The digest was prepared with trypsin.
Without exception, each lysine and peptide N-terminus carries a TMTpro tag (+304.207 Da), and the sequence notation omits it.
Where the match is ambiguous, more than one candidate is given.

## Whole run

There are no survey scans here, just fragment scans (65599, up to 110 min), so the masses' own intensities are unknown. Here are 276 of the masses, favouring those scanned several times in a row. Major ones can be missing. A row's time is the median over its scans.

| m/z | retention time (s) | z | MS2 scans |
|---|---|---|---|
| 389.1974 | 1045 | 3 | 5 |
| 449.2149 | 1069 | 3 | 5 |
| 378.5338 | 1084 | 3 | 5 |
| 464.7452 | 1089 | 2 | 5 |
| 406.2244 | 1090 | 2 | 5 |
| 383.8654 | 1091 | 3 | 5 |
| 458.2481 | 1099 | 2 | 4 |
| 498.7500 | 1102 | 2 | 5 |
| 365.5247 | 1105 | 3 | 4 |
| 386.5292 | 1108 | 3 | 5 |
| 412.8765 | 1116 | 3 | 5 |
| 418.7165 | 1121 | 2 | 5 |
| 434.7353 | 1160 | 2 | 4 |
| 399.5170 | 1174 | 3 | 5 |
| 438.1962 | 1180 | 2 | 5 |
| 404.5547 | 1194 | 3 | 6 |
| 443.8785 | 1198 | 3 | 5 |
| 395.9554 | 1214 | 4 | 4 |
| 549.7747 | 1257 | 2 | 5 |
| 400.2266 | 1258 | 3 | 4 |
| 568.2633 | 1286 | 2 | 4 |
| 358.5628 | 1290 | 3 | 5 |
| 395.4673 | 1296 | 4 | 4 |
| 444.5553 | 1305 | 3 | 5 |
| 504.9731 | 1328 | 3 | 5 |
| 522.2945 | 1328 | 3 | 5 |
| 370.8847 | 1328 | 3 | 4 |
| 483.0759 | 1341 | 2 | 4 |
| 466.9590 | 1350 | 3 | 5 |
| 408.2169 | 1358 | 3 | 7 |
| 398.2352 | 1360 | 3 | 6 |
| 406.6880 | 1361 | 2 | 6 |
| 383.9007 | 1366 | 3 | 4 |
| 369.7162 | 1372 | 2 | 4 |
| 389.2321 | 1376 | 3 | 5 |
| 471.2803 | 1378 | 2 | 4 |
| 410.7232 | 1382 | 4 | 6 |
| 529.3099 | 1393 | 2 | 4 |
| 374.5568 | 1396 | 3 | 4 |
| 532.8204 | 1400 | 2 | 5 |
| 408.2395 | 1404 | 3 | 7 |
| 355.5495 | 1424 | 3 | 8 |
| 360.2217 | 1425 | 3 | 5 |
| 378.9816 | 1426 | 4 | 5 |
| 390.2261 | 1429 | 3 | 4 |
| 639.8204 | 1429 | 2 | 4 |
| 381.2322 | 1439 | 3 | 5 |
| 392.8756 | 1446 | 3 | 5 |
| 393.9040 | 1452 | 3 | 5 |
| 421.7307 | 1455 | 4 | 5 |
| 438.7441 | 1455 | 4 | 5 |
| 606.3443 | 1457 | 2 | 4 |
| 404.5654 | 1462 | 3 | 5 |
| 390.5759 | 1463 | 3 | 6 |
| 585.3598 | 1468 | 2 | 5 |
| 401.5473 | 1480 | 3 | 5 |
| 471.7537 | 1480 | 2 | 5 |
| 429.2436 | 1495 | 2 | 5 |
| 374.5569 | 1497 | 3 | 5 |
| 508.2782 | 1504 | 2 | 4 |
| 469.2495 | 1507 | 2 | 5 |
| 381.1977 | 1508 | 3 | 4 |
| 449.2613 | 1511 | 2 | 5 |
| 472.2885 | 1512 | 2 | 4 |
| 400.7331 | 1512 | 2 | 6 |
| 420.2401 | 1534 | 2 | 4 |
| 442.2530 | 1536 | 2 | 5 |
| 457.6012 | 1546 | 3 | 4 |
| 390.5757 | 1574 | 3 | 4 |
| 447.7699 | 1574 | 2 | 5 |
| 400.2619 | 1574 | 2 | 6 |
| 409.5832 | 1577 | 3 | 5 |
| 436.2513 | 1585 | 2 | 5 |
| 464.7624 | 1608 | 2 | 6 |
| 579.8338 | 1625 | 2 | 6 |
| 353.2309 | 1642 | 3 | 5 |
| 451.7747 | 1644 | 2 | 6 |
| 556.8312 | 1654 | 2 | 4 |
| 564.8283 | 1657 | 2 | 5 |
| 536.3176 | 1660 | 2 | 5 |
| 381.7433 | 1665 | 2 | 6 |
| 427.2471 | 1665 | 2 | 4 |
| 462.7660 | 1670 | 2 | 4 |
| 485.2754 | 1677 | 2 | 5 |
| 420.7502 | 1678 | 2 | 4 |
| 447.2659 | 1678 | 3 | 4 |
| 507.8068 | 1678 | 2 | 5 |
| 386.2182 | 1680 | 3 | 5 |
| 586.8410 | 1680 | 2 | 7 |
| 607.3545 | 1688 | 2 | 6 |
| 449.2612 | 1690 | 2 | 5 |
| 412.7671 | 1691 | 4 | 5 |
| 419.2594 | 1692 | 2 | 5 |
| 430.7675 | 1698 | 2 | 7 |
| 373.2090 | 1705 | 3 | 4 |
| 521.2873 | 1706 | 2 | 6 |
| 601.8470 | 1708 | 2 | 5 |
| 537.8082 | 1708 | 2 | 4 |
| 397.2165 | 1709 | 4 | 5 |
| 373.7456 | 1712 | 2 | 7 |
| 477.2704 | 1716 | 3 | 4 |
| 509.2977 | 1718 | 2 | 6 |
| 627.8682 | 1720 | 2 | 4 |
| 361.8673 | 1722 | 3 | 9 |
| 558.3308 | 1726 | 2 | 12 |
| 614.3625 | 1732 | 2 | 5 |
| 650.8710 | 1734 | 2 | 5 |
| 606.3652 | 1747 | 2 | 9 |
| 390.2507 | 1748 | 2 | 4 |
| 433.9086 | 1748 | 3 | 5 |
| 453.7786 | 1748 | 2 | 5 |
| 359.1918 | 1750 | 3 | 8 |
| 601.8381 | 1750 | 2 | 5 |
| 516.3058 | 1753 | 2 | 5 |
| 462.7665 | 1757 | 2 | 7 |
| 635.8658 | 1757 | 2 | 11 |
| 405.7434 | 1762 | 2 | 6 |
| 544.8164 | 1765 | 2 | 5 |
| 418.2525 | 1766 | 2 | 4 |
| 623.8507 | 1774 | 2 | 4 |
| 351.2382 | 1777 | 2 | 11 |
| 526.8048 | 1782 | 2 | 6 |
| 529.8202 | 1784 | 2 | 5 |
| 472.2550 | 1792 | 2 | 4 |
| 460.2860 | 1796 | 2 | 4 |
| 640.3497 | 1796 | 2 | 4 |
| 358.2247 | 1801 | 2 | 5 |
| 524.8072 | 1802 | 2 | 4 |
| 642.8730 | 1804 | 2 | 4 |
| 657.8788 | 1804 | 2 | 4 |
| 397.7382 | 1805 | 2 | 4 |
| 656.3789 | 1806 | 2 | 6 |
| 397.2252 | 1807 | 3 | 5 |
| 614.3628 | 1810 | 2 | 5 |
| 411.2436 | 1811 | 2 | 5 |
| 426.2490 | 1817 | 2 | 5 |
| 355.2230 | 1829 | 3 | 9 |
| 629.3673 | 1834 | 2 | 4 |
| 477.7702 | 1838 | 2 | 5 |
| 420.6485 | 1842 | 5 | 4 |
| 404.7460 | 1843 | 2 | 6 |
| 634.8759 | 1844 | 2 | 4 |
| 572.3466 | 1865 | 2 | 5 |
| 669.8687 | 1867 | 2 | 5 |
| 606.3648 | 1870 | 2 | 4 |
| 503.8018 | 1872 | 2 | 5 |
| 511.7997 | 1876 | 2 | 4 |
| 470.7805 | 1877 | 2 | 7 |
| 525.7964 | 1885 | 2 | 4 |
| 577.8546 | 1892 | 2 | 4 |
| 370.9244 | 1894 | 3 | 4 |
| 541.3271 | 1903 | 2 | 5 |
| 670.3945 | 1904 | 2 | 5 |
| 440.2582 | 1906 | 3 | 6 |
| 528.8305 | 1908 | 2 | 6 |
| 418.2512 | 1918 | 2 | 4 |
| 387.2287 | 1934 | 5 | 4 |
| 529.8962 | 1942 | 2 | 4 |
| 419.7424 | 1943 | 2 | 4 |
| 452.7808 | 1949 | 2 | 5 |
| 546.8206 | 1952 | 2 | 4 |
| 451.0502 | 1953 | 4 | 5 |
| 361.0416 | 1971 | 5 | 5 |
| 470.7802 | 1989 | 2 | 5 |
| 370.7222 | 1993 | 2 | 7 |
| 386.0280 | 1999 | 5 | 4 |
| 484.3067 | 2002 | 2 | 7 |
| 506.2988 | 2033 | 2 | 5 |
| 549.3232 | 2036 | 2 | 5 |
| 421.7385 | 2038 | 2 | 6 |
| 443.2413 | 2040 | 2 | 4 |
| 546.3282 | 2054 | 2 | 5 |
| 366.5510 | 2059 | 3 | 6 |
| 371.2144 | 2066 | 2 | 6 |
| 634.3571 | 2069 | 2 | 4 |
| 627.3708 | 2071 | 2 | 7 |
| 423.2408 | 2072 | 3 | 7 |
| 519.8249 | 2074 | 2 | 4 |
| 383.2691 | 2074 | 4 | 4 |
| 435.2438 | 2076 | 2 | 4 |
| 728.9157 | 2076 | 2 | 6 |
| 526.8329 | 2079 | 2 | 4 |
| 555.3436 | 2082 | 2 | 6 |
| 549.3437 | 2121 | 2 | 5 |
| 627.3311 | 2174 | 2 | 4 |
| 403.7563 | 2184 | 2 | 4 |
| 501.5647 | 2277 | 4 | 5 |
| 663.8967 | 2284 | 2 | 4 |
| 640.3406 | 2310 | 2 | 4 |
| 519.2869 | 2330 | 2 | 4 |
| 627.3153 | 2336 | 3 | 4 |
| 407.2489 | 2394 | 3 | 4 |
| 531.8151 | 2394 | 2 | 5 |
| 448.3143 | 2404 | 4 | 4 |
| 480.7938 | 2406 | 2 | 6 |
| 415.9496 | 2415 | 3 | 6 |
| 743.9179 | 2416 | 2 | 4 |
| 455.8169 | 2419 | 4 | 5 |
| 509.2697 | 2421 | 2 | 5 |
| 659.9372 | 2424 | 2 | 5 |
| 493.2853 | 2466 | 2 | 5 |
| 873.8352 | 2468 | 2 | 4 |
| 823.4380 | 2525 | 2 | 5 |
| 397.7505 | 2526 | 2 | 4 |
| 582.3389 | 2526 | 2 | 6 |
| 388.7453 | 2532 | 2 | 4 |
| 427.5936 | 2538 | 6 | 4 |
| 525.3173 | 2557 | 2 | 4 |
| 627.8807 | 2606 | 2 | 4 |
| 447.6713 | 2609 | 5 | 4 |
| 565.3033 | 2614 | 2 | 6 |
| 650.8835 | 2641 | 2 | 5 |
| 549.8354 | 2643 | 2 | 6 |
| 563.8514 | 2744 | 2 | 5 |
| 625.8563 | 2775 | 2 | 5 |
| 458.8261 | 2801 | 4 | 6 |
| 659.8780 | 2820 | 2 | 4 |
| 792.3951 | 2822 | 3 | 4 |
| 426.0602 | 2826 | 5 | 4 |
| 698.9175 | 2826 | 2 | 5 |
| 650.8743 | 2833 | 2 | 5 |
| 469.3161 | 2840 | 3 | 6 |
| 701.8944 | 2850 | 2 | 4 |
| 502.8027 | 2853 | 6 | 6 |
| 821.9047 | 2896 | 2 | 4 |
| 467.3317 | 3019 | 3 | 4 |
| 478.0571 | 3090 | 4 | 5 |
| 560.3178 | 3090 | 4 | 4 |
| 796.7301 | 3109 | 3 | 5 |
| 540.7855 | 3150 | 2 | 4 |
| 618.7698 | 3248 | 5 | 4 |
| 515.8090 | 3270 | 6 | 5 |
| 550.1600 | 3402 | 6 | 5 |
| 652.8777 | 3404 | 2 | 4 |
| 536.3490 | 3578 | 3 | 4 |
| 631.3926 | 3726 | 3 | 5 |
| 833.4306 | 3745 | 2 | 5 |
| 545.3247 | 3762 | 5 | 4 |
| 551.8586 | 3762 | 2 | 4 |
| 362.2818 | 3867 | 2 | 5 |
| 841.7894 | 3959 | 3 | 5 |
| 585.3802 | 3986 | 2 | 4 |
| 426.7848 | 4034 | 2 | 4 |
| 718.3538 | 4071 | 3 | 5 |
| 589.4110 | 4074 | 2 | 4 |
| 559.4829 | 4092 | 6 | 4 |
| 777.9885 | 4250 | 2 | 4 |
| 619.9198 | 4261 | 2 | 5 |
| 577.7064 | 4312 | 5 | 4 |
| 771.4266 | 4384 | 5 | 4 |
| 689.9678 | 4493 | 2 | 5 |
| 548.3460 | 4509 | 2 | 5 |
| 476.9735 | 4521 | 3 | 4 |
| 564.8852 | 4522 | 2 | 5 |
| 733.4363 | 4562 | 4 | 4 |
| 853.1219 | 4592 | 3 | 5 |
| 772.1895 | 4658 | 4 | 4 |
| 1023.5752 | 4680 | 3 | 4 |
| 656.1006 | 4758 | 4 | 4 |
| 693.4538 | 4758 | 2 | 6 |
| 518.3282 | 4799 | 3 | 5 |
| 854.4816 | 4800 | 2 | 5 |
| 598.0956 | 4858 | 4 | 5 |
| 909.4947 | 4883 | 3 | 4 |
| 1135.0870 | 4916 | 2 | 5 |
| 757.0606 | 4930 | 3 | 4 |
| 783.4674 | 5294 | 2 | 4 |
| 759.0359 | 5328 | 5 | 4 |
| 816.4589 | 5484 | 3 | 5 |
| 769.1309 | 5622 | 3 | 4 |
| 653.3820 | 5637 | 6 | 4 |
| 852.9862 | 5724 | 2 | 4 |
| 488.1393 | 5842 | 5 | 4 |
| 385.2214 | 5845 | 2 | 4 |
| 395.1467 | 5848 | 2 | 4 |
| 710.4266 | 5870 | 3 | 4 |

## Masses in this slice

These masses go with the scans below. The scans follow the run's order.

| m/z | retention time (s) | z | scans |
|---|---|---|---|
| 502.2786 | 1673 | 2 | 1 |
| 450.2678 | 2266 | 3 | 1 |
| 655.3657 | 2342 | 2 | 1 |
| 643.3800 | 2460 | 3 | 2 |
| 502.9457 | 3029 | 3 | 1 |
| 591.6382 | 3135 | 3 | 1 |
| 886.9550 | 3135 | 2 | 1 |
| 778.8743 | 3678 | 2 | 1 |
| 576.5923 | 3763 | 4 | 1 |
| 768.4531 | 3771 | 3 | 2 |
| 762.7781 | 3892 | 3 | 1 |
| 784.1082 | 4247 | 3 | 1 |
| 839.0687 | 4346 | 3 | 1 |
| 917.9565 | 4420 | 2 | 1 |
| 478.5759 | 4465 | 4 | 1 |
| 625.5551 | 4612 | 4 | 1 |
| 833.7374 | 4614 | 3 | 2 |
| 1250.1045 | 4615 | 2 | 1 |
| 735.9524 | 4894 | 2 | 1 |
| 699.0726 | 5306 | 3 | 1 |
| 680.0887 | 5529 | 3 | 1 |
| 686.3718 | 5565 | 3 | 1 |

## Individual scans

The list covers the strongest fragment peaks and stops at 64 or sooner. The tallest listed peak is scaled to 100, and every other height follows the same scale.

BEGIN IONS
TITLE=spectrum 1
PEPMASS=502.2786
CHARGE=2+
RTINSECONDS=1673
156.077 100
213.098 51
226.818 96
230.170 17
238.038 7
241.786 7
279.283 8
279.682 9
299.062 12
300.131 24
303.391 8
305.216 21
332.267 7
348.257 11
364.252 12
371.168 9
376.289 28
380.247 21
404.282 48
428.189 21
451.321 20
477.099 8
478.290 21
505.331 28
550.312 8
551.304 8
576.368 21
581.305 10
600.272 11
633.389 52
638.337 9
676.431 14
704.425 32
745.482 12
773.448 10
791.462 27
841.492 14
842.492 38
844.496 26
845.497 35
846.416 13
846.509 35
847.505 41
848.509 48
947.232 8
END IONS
Top candidate: VTAGASGH
Confidence: 99%
Matched peaks: 156.077: y1, 213.098: y2, 300.131: y3, 305.216: intact tag, 371.168: y4, 376.289: a1, 404.282: b1, 428.189: y5, 505.331: b2, 576.368: b3, 600.272: y7, 633.389: b4, 676.431: a5, 704.425: b5, 773.448: b6-H2O, 791.462: b6

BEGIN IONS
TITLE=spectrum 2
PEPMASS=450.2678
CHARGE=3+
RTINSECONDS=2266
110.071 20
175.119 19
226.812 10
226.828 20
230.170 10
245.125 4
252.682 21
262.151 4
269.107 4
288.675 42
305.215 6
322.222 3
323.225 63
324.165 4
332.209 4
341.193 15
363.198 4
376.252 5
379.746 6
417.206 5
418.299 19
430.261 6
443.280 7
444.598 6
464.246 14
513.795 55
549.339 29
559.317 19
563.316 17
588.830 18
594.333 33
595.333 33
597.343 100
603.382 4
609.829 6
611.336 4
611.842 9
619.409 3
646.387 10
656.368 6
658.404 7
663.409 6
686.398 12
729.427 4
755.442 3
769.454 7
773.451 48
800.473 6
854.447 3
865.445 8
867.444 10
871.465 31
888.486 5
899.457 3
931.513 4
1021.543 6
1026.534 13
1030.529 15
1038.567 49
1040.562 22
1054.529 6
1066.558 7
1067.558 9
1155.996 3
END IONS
Top candidate: RDPLVTTSR
Confidence: 95%
Matched peaks: 175.119: y1, 245.125: y2-NH3, 262.151: y2, 288.675: b2++, 305.215: intact tag, 363.198: y3, 443.280: b5++, 464.246: y4, 559.317: b2-NH3, 563.316: y5, 656.368: b3-NH3, 755.442: y7-H2O, 769.454: b4-NH3, 773.451: y7, 888.486: y8

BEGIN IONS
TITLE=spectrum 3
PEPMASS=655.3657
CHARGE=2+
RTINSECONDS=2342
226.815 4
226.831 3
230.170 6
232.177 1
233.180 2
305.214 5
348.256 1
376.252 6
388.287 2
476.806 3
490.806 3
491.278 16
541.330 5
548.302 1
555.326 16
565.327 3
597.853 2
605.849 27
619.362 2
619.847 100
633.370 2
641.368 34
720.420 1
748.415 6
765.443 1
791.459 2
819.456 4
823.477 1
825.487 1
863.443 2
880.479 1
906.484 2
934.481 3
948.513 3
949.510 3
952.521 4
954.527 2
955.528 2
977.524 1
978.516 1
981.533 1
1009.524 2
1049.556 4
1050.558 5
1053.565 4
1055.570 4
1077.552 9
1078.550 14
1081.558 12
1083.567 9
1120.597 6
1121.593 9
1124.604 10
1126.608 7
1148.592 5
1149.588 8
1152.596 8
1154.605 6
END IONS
Top candidate: unknown

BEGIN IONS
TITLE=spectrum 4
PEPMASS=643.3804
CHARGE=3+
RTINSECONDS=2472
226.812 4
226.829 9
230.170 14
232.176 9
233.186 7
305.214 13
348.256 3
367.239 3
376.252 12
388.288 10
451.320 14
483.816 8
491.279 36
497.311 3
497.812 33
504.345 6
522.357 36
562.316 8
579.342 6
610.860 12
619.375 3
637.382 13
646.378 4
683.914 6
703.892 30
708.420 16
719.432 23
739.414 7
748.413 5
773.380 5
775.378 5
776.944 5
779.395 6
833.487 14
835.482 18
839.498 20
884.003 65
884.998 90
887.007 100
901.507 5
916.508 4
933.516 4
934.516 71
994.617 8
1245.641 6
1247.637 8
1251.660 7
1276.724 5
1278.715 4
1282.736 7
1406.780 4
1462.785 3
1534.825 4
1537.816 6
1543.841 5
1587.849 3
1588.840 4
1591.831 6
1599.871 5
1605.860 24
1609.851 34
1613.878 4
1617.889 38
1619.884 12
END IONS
Top candidate: ADAKPEADAK
Confidence: 99%
Matched peaks: 305.214: intact tag, 348.256: a1, 376.252: b1, 451.320: y1, 491.279: b2, 497.812: b4++, 504.345: y2-H2O, 522.357: y2, 562.316: b3, 610.860: b6++, 619.375: y3-H2O, 637.382: y3, 646.378: b7++, 683.914: y7++, 703.892: b8++, 708.420: y4, 719.432: y8++, 739.414: b9++, 776.944: y9++, 916.508: y6-H2O, 934.516: y6, 994.617: b4, 1406.780: b8

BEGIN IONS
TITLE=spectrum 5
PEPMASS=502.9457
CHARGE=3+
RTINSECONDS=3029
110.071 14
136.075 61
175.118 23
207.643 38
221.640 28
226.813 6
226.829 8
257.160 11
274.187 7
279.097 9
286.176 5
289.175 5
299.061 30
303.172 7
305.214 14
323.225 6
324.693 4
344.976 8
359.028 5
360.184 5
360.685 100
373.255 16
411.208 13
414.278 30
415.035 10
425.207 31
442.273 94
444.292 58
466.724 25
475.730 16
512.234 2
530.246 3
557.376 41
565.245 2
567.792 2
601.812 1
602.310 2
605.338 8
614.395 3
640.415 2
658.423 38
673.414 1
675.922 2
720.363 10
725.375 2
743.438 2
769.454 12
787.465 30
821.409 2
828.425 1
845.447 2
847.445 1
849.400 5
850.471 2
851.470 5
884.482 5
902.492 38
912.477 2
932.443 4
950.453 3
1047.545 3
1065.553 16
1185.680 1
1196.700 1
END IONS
Top candidate: HYDETLAVVR
Confidence: 99%
Matched peaks: 110.071: H immonium, 136.075: Y immonium, 175.118: y1, 221.640: b1++, 257.160: y2-NH3, 274.187: y2, 279.097: internal YD, 286.176: internal TLA, 303.172: b2++, 305.214: intact tag, 360.685: b3++, 373.255: y3, 414.278: a1, 425.207: b4++, 442.273: b1, 444.292: y4, 466.724: b5-H2O++, 475.730: b5++, 557.376: y5, 567.792: b7++, 605.338: b2, 640.415: y6-H2O, 658.423: y6, 720.363: b3, 769.454: y7-H2O, 787.465: y7, 821.409: a4, 849.400: b4, 884.482: y8-H2O, 902.492: y8, 932.443: b5-H2O, 950.453: b5, 1047.545: y9-H2O, 1065.553: y9

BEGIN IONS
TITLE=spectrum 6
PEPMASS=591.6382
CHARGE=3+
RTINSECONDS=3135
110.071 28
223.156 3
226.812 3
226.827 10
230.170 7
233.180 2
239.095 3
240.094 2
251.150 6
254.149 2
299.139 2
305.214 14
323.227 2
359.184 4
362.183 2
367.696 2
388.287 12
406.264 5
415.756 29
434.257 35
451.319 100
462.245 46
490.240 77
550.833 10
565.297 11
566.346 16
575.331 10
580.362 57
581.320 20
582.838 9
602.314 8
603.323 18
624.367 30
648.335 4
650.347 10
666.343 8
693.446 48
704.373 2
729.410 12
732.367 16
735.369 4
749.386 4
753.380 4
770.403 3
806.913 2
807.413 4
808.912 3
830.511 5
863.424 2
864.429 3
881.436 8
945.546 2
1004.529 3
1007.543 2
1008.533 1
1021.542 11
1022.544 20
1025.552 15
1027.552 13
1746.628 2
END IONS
Top candidate: EMTSQYYDK
Confidence: 99%
Matched peaks: 305.214: intact tag, 406.264: a1, 434.257: b1, 451.319: y1, 565.297: b2, 566.346: y2, 648.335: b3-H2O, 666.343: b3, 729.410: y3, 735.369: b4-H2O, 753.380: b4, 863.424: b5-H2O, 881.436: b5

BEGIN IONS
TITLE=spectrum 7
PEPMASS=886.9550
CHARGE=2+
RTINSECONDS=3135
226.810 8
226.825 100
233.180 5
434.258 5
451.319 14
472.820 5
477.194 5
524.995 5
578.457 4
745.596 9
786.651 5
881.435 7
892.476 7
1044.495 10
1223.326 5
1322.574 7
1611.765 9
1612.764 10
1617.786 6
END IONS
The same neutral mass as scan 6, in a different charge state and at about the same time. The peaks in common include scan 6's b1, b5 and y1.
Top candidate: EMTSQYYDK
Confidence: 98%
Matched peaks: 434.258: b1, 451.319: y1, 881.435: b5, 892.476: y4, 1044.495: b6, 1322.574: b8

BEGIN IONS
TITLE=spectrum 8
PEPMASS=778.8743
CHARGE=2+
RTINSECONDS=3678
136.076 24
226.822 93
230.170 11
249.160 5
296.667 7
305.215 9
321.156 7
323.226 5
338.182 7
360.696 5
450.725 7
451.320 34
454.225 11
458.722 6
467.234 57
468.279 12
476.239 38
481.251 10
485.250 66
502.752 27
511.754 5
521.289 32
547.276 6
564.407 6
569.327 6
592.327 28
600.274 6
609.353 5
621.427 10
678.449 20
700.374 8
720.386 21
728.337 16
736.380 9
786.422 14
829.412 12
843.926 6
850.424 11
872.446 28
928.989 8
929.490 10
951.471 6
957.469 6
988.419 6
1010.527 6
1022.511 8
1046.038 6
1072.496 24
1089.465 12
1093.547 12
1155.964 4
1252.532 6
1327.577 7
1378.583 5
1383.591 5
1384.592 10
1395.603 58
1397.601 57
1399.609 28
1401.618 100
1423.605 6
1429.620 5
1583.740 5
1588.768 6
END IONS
Top candidate: YTMEQDFYR
Confidence: 99%
Matched peaks: 136.076: Y immonium, 305.215: intact tag, 321.156: y2-NH3, 338.182: y2, 468.279: b1, 485.250: y3, 569.327: b2, 600.274: y4, 700.374: b3, 728.337: y5, 829.412: b4, 957.469: b5, 988.419: y7, 1072.496: b6, 1089.465: y8

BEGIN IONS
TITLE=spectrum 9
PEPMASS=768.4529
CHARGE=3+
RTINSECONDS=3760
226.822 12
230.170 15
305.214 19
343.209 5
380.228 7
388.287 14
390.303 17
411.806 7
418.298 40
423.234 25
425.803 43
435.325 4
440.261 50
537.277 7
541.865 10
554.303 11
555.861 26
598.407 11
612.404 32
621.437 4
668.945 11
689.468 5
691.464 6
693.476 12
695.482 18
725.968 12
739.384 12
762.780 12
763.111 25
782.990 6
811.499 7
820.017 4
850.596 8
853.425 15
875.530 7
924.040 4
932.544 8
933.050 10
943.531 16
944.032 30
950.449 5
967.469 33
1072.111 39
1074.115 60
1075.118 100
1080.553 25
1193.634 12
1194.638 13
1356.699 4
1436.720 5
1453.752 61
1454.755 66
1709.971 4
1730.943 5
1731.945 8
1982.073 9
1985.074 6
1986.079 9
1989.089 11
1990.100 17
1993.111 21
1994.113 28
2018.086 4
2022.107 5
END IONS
Top candidate: IKPYLLNNGQNPPAR
Confidence: 99%
Matched peaks: 305.214: intact tag, 343.209: y3, 390.303: a1, 418.298: b1, 423.234: y4-NH3, 425.803: b2++, 440.261: y4, 537.277: y5-NH3, 554.303: y5, 555.861: b4++, 612.404: b5++, 668.945: b6++, 725.968: b7++, 739.384: y7, 762.780: prec-NH3+++, 763.111: prec-NH3+++ M+1, 782.990: b8++, 811.499: b9++, 850.596: b2, 853.425: y8, 875.530: b10++, 924.040: b11-NH3++, 932.544: b11++, 933.050: b11++ M+1, 943.531: y14++, 944.032: y14++ M+1, 950.449: y9-NH3, 967.469: y9, 1080.553: y10, 1193.634: y11, 1194.638: y11 M+1, 1356.699: y12, 1436.720: y13-NH3, 1453.752: y13, 1454.755: y13 M+1

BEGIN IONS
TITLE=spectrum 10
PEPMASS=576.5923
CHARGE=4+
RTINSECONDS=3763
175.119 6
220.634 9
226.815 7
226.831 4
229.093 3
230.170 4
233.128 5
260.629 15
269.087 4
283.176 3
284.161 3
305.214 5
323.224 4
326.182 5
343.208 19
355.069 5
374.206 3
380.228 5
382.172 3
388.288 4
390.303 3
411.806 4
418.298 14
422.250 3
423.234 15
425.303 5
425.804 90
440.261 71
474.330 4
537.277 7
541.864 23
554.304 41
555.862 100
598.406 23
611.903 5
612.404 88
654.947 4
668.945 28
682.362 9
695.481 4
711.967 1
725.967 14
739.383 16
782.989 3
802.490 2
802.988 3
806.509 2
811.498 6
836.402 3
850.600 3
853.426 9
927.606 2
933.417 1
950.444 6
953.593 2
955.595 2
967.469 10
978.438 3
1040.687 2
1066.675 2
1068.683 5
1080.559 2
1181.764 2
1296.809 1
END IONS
The same neutral mass as scan 9, in a different charge state and at about the same time. The peaks in common include that scan's b9++, y3, y4, y5, y7, y8, y9 and y10.
Top candidate: IKPYLLNNGQNPPAR
Confidence: 99%
Matched peaks: 175.119: y1, 220.634: y4++, 229.093: internal NN, 305.214: intact tag, 326.182: y3-NH3, 343.208: y3, 374.206: internal PYL, 390.303: a1, 418.298: b1, 422.250: y4-H2O, 423.234: y4-NH3, 425.804: b2++, 440.261: y4, 474.330: b3++, 537.277: y5-NH3, 554.304: y5, 555.862: b4++, 612.404: b5++, 668.945: b6++, 682.362: y6, 725.967: b7++, 739.383: y7, 782.989: b8++, 802.490: b9-H2O++, 802.988: b9-NH3++, 806.509: internal KPYL, 811.498: b9++, 836.402: y8-NH3, 850.600: b2, 853.426: y8, 950.444: y9-NH3, 967.469: y9, 1080.559: y10

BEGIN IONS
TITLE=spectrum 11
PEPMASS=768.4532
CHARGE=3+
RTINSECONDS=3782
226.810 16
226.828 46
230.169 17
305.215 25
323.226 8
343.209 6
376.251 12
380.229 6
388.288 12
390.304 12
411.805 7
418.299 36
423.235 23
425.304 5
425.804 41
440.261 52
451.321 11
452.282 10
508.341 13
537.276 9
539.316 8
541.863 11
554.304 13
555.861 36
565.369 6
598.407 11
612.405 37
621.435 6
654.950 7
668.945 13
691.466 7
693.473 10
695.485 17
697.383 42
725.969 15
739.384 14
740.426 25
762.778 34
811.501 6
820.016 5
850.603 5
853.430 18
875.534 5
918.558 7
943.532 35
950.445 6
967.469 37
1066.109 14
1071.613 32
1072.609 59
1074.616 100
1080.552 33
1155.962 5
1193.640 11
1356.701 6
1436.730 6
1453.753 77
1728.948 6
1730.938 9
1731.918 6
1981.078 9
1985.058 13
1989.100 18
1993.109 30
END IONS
Same precursor as scan 9 and at about the same time. Shared peaks include scan 9's y7, y8, y9, y10, y11, y12, y13 and y14++.
Top candidate: IKPYLLNNGQNPPAR
Confidence: 99%
Matched peaks: 305.215: intact tag, 343.209: y3, 390.304: a1, 418.299: b1, 423.235: y4-NH3, 425.804: b2++, 440.261: y4, 537.276: y5-NH3, 554.304: y5, 555.861: b4++, 612.405: b5++, 668.945: b6++, 725.969: b7++, 739.384: y7, 762.778: prec-NH3+++, 811.501: b9++, 850.603: b2, 853.430: y8, 875.534: b10++, 943.532: y14++, 950.445: y9-NH3, 967.469: y9, 1080.552: y10, 1193.640: y11, 1356.701: y12, 1436.730: y13-NH3, 1453.753: y13

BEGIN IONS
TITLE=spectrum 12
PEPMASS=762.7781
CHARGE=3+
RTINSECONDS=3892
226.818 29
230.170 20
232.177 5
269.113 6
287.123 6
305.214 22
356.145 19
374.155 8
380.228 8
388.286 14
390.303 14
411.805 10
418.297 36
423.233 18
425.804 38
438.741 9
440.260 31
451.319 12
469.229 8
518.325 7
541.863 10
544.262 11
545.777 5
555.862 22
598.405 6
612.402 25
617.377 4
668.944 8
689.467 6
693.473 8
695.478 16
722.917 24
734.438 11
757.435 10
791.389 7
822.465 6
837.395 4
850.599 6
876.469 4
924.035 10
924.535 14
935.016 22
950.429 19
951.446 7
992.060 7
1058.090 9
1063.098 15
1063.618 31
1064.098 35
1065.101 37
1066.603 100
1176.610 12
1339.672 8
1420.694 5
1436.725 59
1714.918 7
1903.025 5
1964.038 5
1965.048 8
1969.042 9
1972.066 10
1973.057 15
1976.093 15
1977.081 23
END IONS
Top candidate: IKPYLLN(-nh3)NGQNPPAR
Confidence: 20%
Other candidates: IKPYLLNN(-nh3)GQNPPAR (prob. 20%); IKPYLLNNGQN(-nh3)PPAR (prob. 20%); IKPYLLNNGQ(-nh3)NPPAR (prob. 10%)
Too few site-determining ions to place the modification firmly.
Matched peaks, assuming the first: 305.214: intact tag, 390.303: a1, 418.297: b1, 423.233: y4-NH3, 425.804: b2++, 440.260: y4, 555.862: b4++, 612.402: b5++, 668.944: b6++, 850.599: b2, 924.035: b11++, 924.535: b11++ M+1, 935.016: y14++, 1176.610: y11, 1339.672: y12, 1436.725: y13

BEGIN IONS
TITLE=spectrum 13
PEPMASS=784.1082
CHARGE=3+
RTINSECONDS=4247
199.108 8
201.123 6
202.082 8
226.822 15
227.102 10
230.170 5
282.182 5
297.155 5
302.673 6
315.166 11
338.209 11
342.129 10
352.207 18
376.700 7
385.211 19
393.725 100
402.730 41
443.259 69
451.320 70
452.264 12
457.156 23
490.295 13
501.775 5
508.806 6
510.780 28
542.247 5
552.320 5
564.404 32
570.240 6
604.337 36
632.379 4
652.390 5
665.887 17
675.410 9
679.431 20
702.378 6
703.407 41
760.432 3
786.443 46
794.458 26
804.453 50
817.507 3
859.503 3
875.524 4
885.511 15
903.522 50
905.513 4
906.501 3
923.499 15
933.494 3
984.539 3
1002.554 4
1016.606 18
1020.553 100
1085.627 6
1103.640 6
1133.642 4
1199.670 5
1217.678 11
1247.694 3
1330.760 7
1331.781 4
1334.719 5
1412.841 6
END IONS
Top candidate: GQNVTVISNLPEDDIK
Confidence: 99%
Matched peaks: 199.108: internal PE-CO, 201.123: internal VT, 202.082: internal SN, 227.102: internal PE, 297.155: internal NVT-H2O, 315.166: internal NVT, 342.129: internal PED, 451.320: y1, 457.156: internal PEDD, 490.295: b2, 501.775: y6-H2O++, 510.780: y6++, 564.404: y2, 570.240: internal PEDDI, 604.337: b3, 675.410: a4, 679.431: y3, 703.407: b4, 786.443: b5-H2O, 794.458: y4, 804.453: b5, 875.524: a6, 885.511: b6-H2O, 903.522: b6, 923.499: y5, 1016.606: b7, 1020.553: y6, 1085.627: b8-H2O, 1103.640: b8, 1133.642: y7, 1199.670: b9-H2O, 1217.678: b9, 1330.760: b10, 1334.719: y9

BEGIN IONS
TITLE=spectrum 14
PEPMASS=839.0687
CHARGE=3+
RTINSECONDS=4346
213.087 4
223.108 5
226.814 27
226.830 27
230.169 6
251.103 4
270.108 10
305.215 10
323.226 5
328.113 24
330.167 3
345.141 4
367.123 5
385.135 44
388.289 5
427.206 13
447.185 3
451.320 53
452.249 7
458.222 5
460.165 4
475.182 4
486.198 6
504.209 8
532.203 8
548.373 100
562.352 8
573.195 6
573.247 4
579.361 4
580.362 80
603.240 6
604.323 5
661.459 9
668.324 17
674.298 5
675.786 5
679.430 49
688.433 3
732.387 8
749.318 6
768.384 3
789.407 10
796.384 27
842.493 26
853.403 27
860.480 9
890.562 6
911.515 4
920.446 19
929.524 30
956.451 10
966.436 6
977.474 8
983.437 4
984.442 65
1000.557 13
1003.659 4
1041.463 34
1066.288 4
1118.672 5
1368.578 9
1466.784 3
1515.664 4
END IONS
Top candidate: M(ox)SEQGMGPDDFASYVEK
Confidence: 99%
Matched peaks: 213.087: internal PD, 223.108: internal SY-CO, 251.103: internal SY, 270.108: internal GPD, 305.215: intact tag, 328.113: internal PDD, 345.141: internal SEQ, 385.135: internal GPDD, 451.320: y1, 452.249: b1, 475.182: internal PDDF, 562.352: y2-H2O, 580.362: y2, 604.323: b3-CH4SO, 668.324: b3, 679.430: y3, 732.387: b4-CH4SO, 768.384: a4, 789.407: b5-CH4SO, 796.384: b4, 842.493: y4, 853.403: b5, 911.515: y5-H2O, 920.446: b6-CH4SO, 929.524: y5, 956.451: a6, 966.436: b6-H2O, 977.474: b7-CH4SO, 984.442: b6, 1000.557: y6, 1041.463: b7, 1368.578: b10

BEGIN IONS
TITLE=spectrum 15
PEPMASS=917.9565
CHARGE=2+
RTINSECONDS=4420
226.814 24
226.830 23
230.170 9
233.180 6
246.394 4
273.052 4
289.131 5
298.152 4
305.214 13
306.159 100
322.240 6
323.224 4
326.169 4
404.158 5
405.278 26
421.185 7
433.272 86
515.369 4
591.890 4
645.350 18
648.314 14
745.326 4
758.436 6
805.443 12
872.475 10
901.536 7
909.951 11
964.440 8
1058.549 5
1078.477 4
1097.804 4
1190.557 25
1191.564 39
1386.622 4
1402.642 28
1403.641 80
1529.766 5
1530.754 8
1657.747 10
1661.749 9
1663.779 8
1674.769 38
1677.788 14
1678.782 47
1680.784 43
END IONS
Top candidate: QPDLNWENLDMR
Confidence: 99%
Matched peaks: 289.131: y2-NH3, 305.214: intact tag, 306.159: y2, 326.169: internal PDL, 404.158: y3-NH3, 405.278: a1, 421.185: y3, 433.272: b1, 645.350: b3, 648.314: y5, 758.436: b4, 872.475: b5, 1058.549: b6, 1190.557: y9, 1402.642: y11, 1529.766: b10

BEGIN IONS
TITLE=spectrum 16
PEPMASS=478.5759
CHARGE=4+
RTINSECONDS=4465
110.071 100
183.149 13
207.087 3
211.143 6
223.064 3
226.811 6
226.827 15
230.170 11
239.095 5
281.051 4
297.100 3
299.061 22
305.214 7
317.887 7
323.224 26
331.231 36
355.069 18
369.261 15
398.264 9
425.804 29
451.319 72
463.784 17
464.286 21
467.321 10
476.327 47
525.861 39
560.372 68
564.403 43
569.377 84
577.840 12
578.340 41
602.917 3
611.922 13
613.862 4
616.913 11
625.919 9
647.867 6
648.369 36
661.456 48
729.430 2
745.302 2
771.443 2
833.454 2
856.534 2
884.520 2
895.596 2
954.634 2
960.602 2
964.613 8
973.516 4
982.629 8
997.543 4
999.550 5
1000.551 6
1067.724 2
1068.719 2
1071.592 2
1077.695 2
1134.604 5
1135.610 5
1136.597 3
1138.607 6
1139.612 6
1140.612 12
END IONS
Top candidate: KITVSIPLK
Confidence: 99%
Matched peaks: 183.149: internal IP-CO, 211.143: internal IP, 305.214: intact tag, 331.231: y3++, 369.261: b1++, 425.804: b2++, 451.319: y1, 467.321: b3-H2O++, 476.327: b3++, 525.861: b4++, 560.372: b5-H2O++, 564.403: y2, 569.377: b5++, 616.913: b6-H2O++, 625.919: b6++, 661.456: y3

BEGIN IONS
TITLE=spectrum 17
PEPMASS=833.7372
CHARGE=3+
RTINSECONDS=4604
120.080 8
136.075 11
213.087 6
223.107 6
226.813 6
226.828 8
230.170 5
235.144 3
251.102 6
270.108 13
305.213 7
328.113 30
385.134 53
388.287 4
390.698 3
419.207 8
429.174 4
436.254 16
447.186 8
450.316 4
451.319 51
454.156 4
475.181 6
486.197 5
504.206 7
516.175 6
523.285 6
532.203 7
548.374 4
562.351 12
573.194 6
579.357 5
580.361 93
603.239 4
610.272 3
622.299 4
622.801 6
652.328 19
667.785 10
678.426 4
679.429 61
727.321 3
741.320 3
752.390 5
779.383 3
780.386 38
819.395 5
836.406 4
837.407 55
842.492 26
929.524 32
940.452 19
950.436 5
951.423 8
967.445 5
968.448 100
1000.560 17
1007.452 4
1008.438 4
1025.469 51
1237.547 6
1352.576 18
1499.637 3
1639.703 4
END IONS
Relative to scan 14, this peptide measures about 15.99 Da lighter. Shared peaks include that scan's y1, y2, y3, y4, y5 and y6. Shifted by that mass: that scan's b1 to 436.254, b3 to 652.328, b4 to 780.386, b5 to 837.407, b6 to 968.448.
Top candidate: MSEQGMGPDDFASYVEK
Confidence: 99%
Matched peaks: 120.080: F immonium, 136.075: Y immonium, 213.087: internal PD, 223.107: internal SY-CO, 251.102: internal SY, 270.108: internal GPD, 305.213: intact tag, 328.113: internal PDD, 385.134: internal GPDD, 436.254: b1, 451.319: y1, 475.181: internal PDDF, 523.285: b2, 562.351: y2-H2O, 580.361: y2, 652.328: b3, 679.429: y3, 752.390: a4, 780.386: b4, 819.395: b5-H2O, 837.407: b5, 842.492: y4, 929.524: y5, 940.452: a6, 950.436: b6-H2O, 951.423: b6-NH3, 968.448: b6, 1000.560: y6, 1007.452: b7-H2O, 1008.438: b7-NH3, 1025.469: b7, 1237.547: b9, 1352.576: b10, 1499.637: b11, 1639.703: b13-H2O

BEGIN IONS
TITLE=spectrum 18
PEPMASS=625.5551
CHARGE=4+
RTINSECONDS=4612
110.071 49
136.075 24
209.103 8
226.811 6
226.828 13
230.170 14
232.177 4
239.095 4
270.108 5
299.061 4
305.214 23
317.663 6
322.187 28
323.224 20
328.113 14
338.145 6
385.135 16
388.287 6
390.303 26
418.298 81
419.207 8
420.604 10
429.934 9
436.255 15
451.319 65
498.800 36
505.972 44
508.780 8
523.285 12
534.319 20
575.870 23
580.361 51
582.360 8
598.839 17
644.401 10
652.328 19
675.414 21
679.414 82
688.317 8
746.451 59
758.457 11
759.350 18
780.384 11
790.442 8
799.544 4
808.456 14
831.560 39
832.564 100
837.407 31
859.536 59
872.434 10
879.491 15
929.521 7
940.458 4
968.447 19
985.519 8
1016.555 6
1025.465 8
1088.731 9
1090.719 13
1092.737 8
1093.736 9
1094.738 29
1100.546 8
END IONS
The same neutral mass as scan 17, at another charge and at about the same time. Shared peaks include scan 17's b3, b4, b5, b6, b7, y1, y2 and y5.
Top candidate: MSEQGMGPDDFASYVEK
Confidence: 99%
Matched peaks: 136.075: Y immonium, 305.214: intact tag, 436.255: b1, 451.319: y1, 523.285: b2, 580.361: y2, 652.328: b3, 780.384: b4, 837.407: b5, 929.521: y5, 940.458: a6, 968.447: b6, 1025.465: b7
Further peaks fit a co-eluting peptide: WLAAIHAEPMK, charge 3, m/z 625.70; its peaks: 582.360: y2, 675.414: b3, 679.414: y3, 746.451: b4, 808.456: y4, 859.536: b5, 879.491: y5, 1016.555: y6

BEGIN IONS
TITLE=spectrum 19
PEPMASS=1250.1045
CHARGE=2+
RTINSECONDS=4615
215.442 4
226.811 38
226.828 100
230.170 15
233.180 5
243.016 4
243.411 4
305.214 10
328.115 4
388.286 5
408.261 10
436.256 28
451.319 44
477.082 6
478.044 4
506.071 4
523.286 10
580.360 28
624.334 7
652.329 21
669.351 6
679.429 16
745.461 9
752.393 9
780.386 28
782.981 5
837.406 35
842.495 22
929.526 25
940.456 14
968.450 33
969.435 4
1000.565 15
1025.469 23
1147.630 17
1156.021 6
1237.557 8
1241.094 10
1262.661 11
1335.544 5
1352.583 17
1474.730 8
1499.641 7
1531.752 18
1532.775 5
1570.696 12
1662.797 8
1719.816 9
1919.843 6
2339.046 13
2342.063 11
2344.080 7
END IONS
Same neutral mass as scan 18, in a different charge state and at about the same time. The peaks in common include scan 18's b3, b4, b5, b6, b7, y1, y2 and y5.
Top candidate: MSEQGMGPDDFASYVEK
Confidence: 99%
Matched peaks: 305.214: intact tag, 328.115: internal PDD, 408.261: a1, 436.256: b1, 451.319: y1, 523.286: b2, 580.360: y2, 624.334: a3, 652.329: b3, 679.429: y3, 752.393: a4, 780.386: b4, 837.406: b5, 842.495: y4, 929.526: y5, 940.456: a6, 968.450: b6, 1000.565: y6, 1025.469: b7, 1147.630: y7, 1237.557: b9, 1241.094: prec-H2O++, 1262.661: y8, 1335.544: b10-NH3, 1352.583: b10, 1474.730: y10, 1499.641: b11, 1531.752: y11, 1570.696: b12, 1662.797: y12, 1719.816: y13, 1919.843: b15

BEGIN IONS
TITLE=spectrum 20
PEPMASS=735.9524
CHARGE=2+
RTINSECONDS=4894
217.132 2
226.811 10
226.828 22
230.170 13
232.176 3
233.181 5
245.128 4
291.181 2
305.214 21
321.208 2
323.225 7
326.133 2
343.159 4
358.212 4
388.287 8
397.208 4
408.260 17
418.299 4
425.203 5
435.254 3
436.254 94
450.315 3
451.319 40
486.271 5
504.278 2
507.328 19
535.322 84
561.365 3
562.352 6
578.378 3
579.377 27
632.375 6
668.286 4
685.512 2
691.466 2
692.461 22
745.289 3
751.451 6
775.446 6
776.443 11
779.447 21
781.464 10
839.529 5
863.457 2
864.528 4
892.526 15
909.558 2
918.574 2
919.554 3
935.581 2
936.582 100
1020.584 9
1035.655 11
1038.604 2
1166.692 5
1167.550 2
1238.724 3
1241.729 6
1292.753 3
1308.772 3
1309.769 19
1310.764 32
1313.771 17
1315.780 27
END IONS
Top candidate: MVPFLQK
Confidence: 99%
Matched peaks: 217.132: internal PF-CO, 245.128: internal PF, 305.214: intact tag, 358.212: internal PFL, 408.260: a1, 436.254: b1, 451.319: y1, 486.271: internal PFLQ, 507.328: a2, 535.322: b2, 561.365: y2-H2O, 562.352: y2-NH3, 579.377: y2, 632.375: b3, 692.461: y3, 751.451: a4, 779.447: b4, 839.529: y4, 864.528: a5, 892.526: b5, 919.554: y5-NH3, 936.582: y5, 1020.584: b6, 1035.655: y6

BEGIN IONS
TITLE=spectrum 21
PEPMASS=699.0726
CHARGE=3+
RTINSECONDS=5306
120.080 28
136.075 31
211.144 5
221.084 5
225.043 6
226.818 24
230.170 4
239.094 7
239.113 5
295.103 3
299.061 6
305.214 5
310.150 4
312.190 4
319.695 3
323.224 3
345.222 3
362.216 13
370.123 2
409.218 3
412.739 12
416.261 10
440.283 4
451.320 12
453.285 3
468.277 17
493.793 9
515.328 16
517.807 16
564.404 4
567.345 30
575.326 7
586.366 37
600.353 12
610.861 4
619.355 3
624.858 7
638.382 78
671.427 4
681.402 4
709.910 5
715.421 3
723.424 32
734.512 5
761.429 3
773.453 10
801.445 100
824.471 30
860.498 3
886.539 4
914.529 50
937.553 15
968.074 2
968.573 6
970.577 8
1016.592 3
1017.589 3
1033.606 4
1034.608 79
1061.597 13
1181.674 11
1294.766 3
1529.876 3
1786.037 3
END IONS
Top candidate: YVAYLFPLTHAVAAVR
Confidence: 99%
Matched peaks: 120.080: F immonium, 136.075: Y immonium, 211.144: internal PL, 239.113: internal TH, 305.214: intact tag, 310.150: internal THA, 312.190: internal PLT, 345.222: y3, 362.216: y7++, 409.218: internal THAV, 412.739: y8++, 416.261: y4, 440.283: a1, 468.277: b1, 515.328: y5, 517.807: y10++, 567.345: b2, 586.366: y6, 619.355: internal PLTHAV, 638.382: b3, 723.424: y7, 773.453: a4, 801.445: b4, 824.471: y8, 886.539: a5, 914.529: b5, 937.553: y9, 1016.592: y10-H2O, 1017.589: y10-NH3, 1033.606: a6, 1034.608: y10, 1061.597: b6, 1181.674: y11, 1294.766: y12

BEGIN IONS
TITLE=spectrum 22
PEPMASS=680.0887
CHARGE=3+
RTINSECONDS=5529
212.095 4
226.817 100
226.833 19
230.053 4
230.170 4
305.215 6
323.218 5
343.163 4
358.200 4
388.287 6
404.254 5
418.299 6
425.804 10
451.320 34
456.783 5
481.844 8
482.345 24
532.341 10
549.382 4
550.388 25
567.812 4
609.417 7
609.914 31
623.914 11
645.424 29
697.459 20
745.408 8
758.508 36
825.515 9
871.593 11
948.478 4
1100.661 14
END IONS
Top candidate: LNLIIGDGIQFVK
Confidence: 99%
Matched peaks: 305.215: intact tag, 343.163: internal IGDG, 418.299: b1, 451.320: y1, 532.341: b2, 550.388: y2, 645.424: b3, 697.459: y3, 758.508: b4, 825.515: y4, 871.593: b5, 1100.661: b8

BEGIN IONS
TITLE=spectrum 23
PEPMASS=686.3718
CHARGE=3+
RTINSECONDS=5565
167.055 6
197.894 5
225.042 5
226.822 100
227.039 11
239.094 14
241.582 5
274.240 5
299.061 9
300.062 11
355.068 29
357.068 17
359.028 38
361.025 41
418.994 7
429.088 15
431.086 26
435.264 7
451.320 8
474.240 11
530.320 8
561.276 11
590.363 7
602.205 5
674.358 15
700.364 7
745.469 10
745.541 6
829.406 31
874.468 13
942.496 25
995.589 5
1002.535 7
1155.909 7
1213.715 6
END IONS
Top candidate: YTMEIIQSILSGQGGR
Confidence: 99%
Matched peaks: 474.240: y5, 561.276: y6, 674.358: y7, 700.364: b3, 829.406: b4, 874.468: y9, 942.496: b5, 1002.535: y10

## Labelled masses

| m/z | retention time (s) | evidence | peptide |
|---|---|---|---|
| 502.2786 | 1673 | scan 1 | VTAGASGH |
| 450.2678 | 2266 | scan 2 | RDPLVTTSR |
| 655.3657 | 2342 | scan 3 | unassigned |
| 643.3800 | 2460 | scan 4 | ADAKPEADAK |
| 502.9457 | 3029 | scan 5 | HYDETLAVVR |
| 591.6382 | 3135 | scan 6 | EMTSQYYDK |
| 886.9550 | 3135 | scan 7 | EMTSQYYDK |
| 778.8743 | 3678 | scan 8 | YTMEQDFYR |
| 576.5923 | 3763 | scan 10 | IKPYLLNNGQNPPAR |
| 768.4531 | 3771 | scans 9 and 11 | IKPYLLNNGQNPPAR |
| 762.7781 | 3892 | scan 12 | IKPYLLN(-nh3)NGQNPPAR (only a guess) |
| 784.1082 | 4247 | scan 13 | GQNVTVISNLPEDDIK |
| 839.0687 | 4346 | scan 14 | M(ox)SEQGMGPDDFASYVEK |
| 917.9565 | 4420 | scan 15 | QPDLNWENLDMR |
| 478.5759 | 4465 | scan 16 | KITVSIPLK |
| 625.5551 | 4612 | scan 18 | MSEQGMGPDDFASYVEK |
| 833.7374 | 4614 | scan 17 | MSEQGMGPDDFASYVEK |
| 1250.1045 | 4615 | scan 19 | MSEQGMGPDDFASYVEK |
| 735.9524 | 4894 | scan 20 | MVPFLQK |
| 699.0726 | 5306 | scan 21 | YVAYLFPLTHAVAAVR |
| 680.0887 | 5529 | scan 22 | LNLIIGDGIQFVK |
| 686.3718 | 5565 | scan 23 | YTMEIIQSILSGQGGR |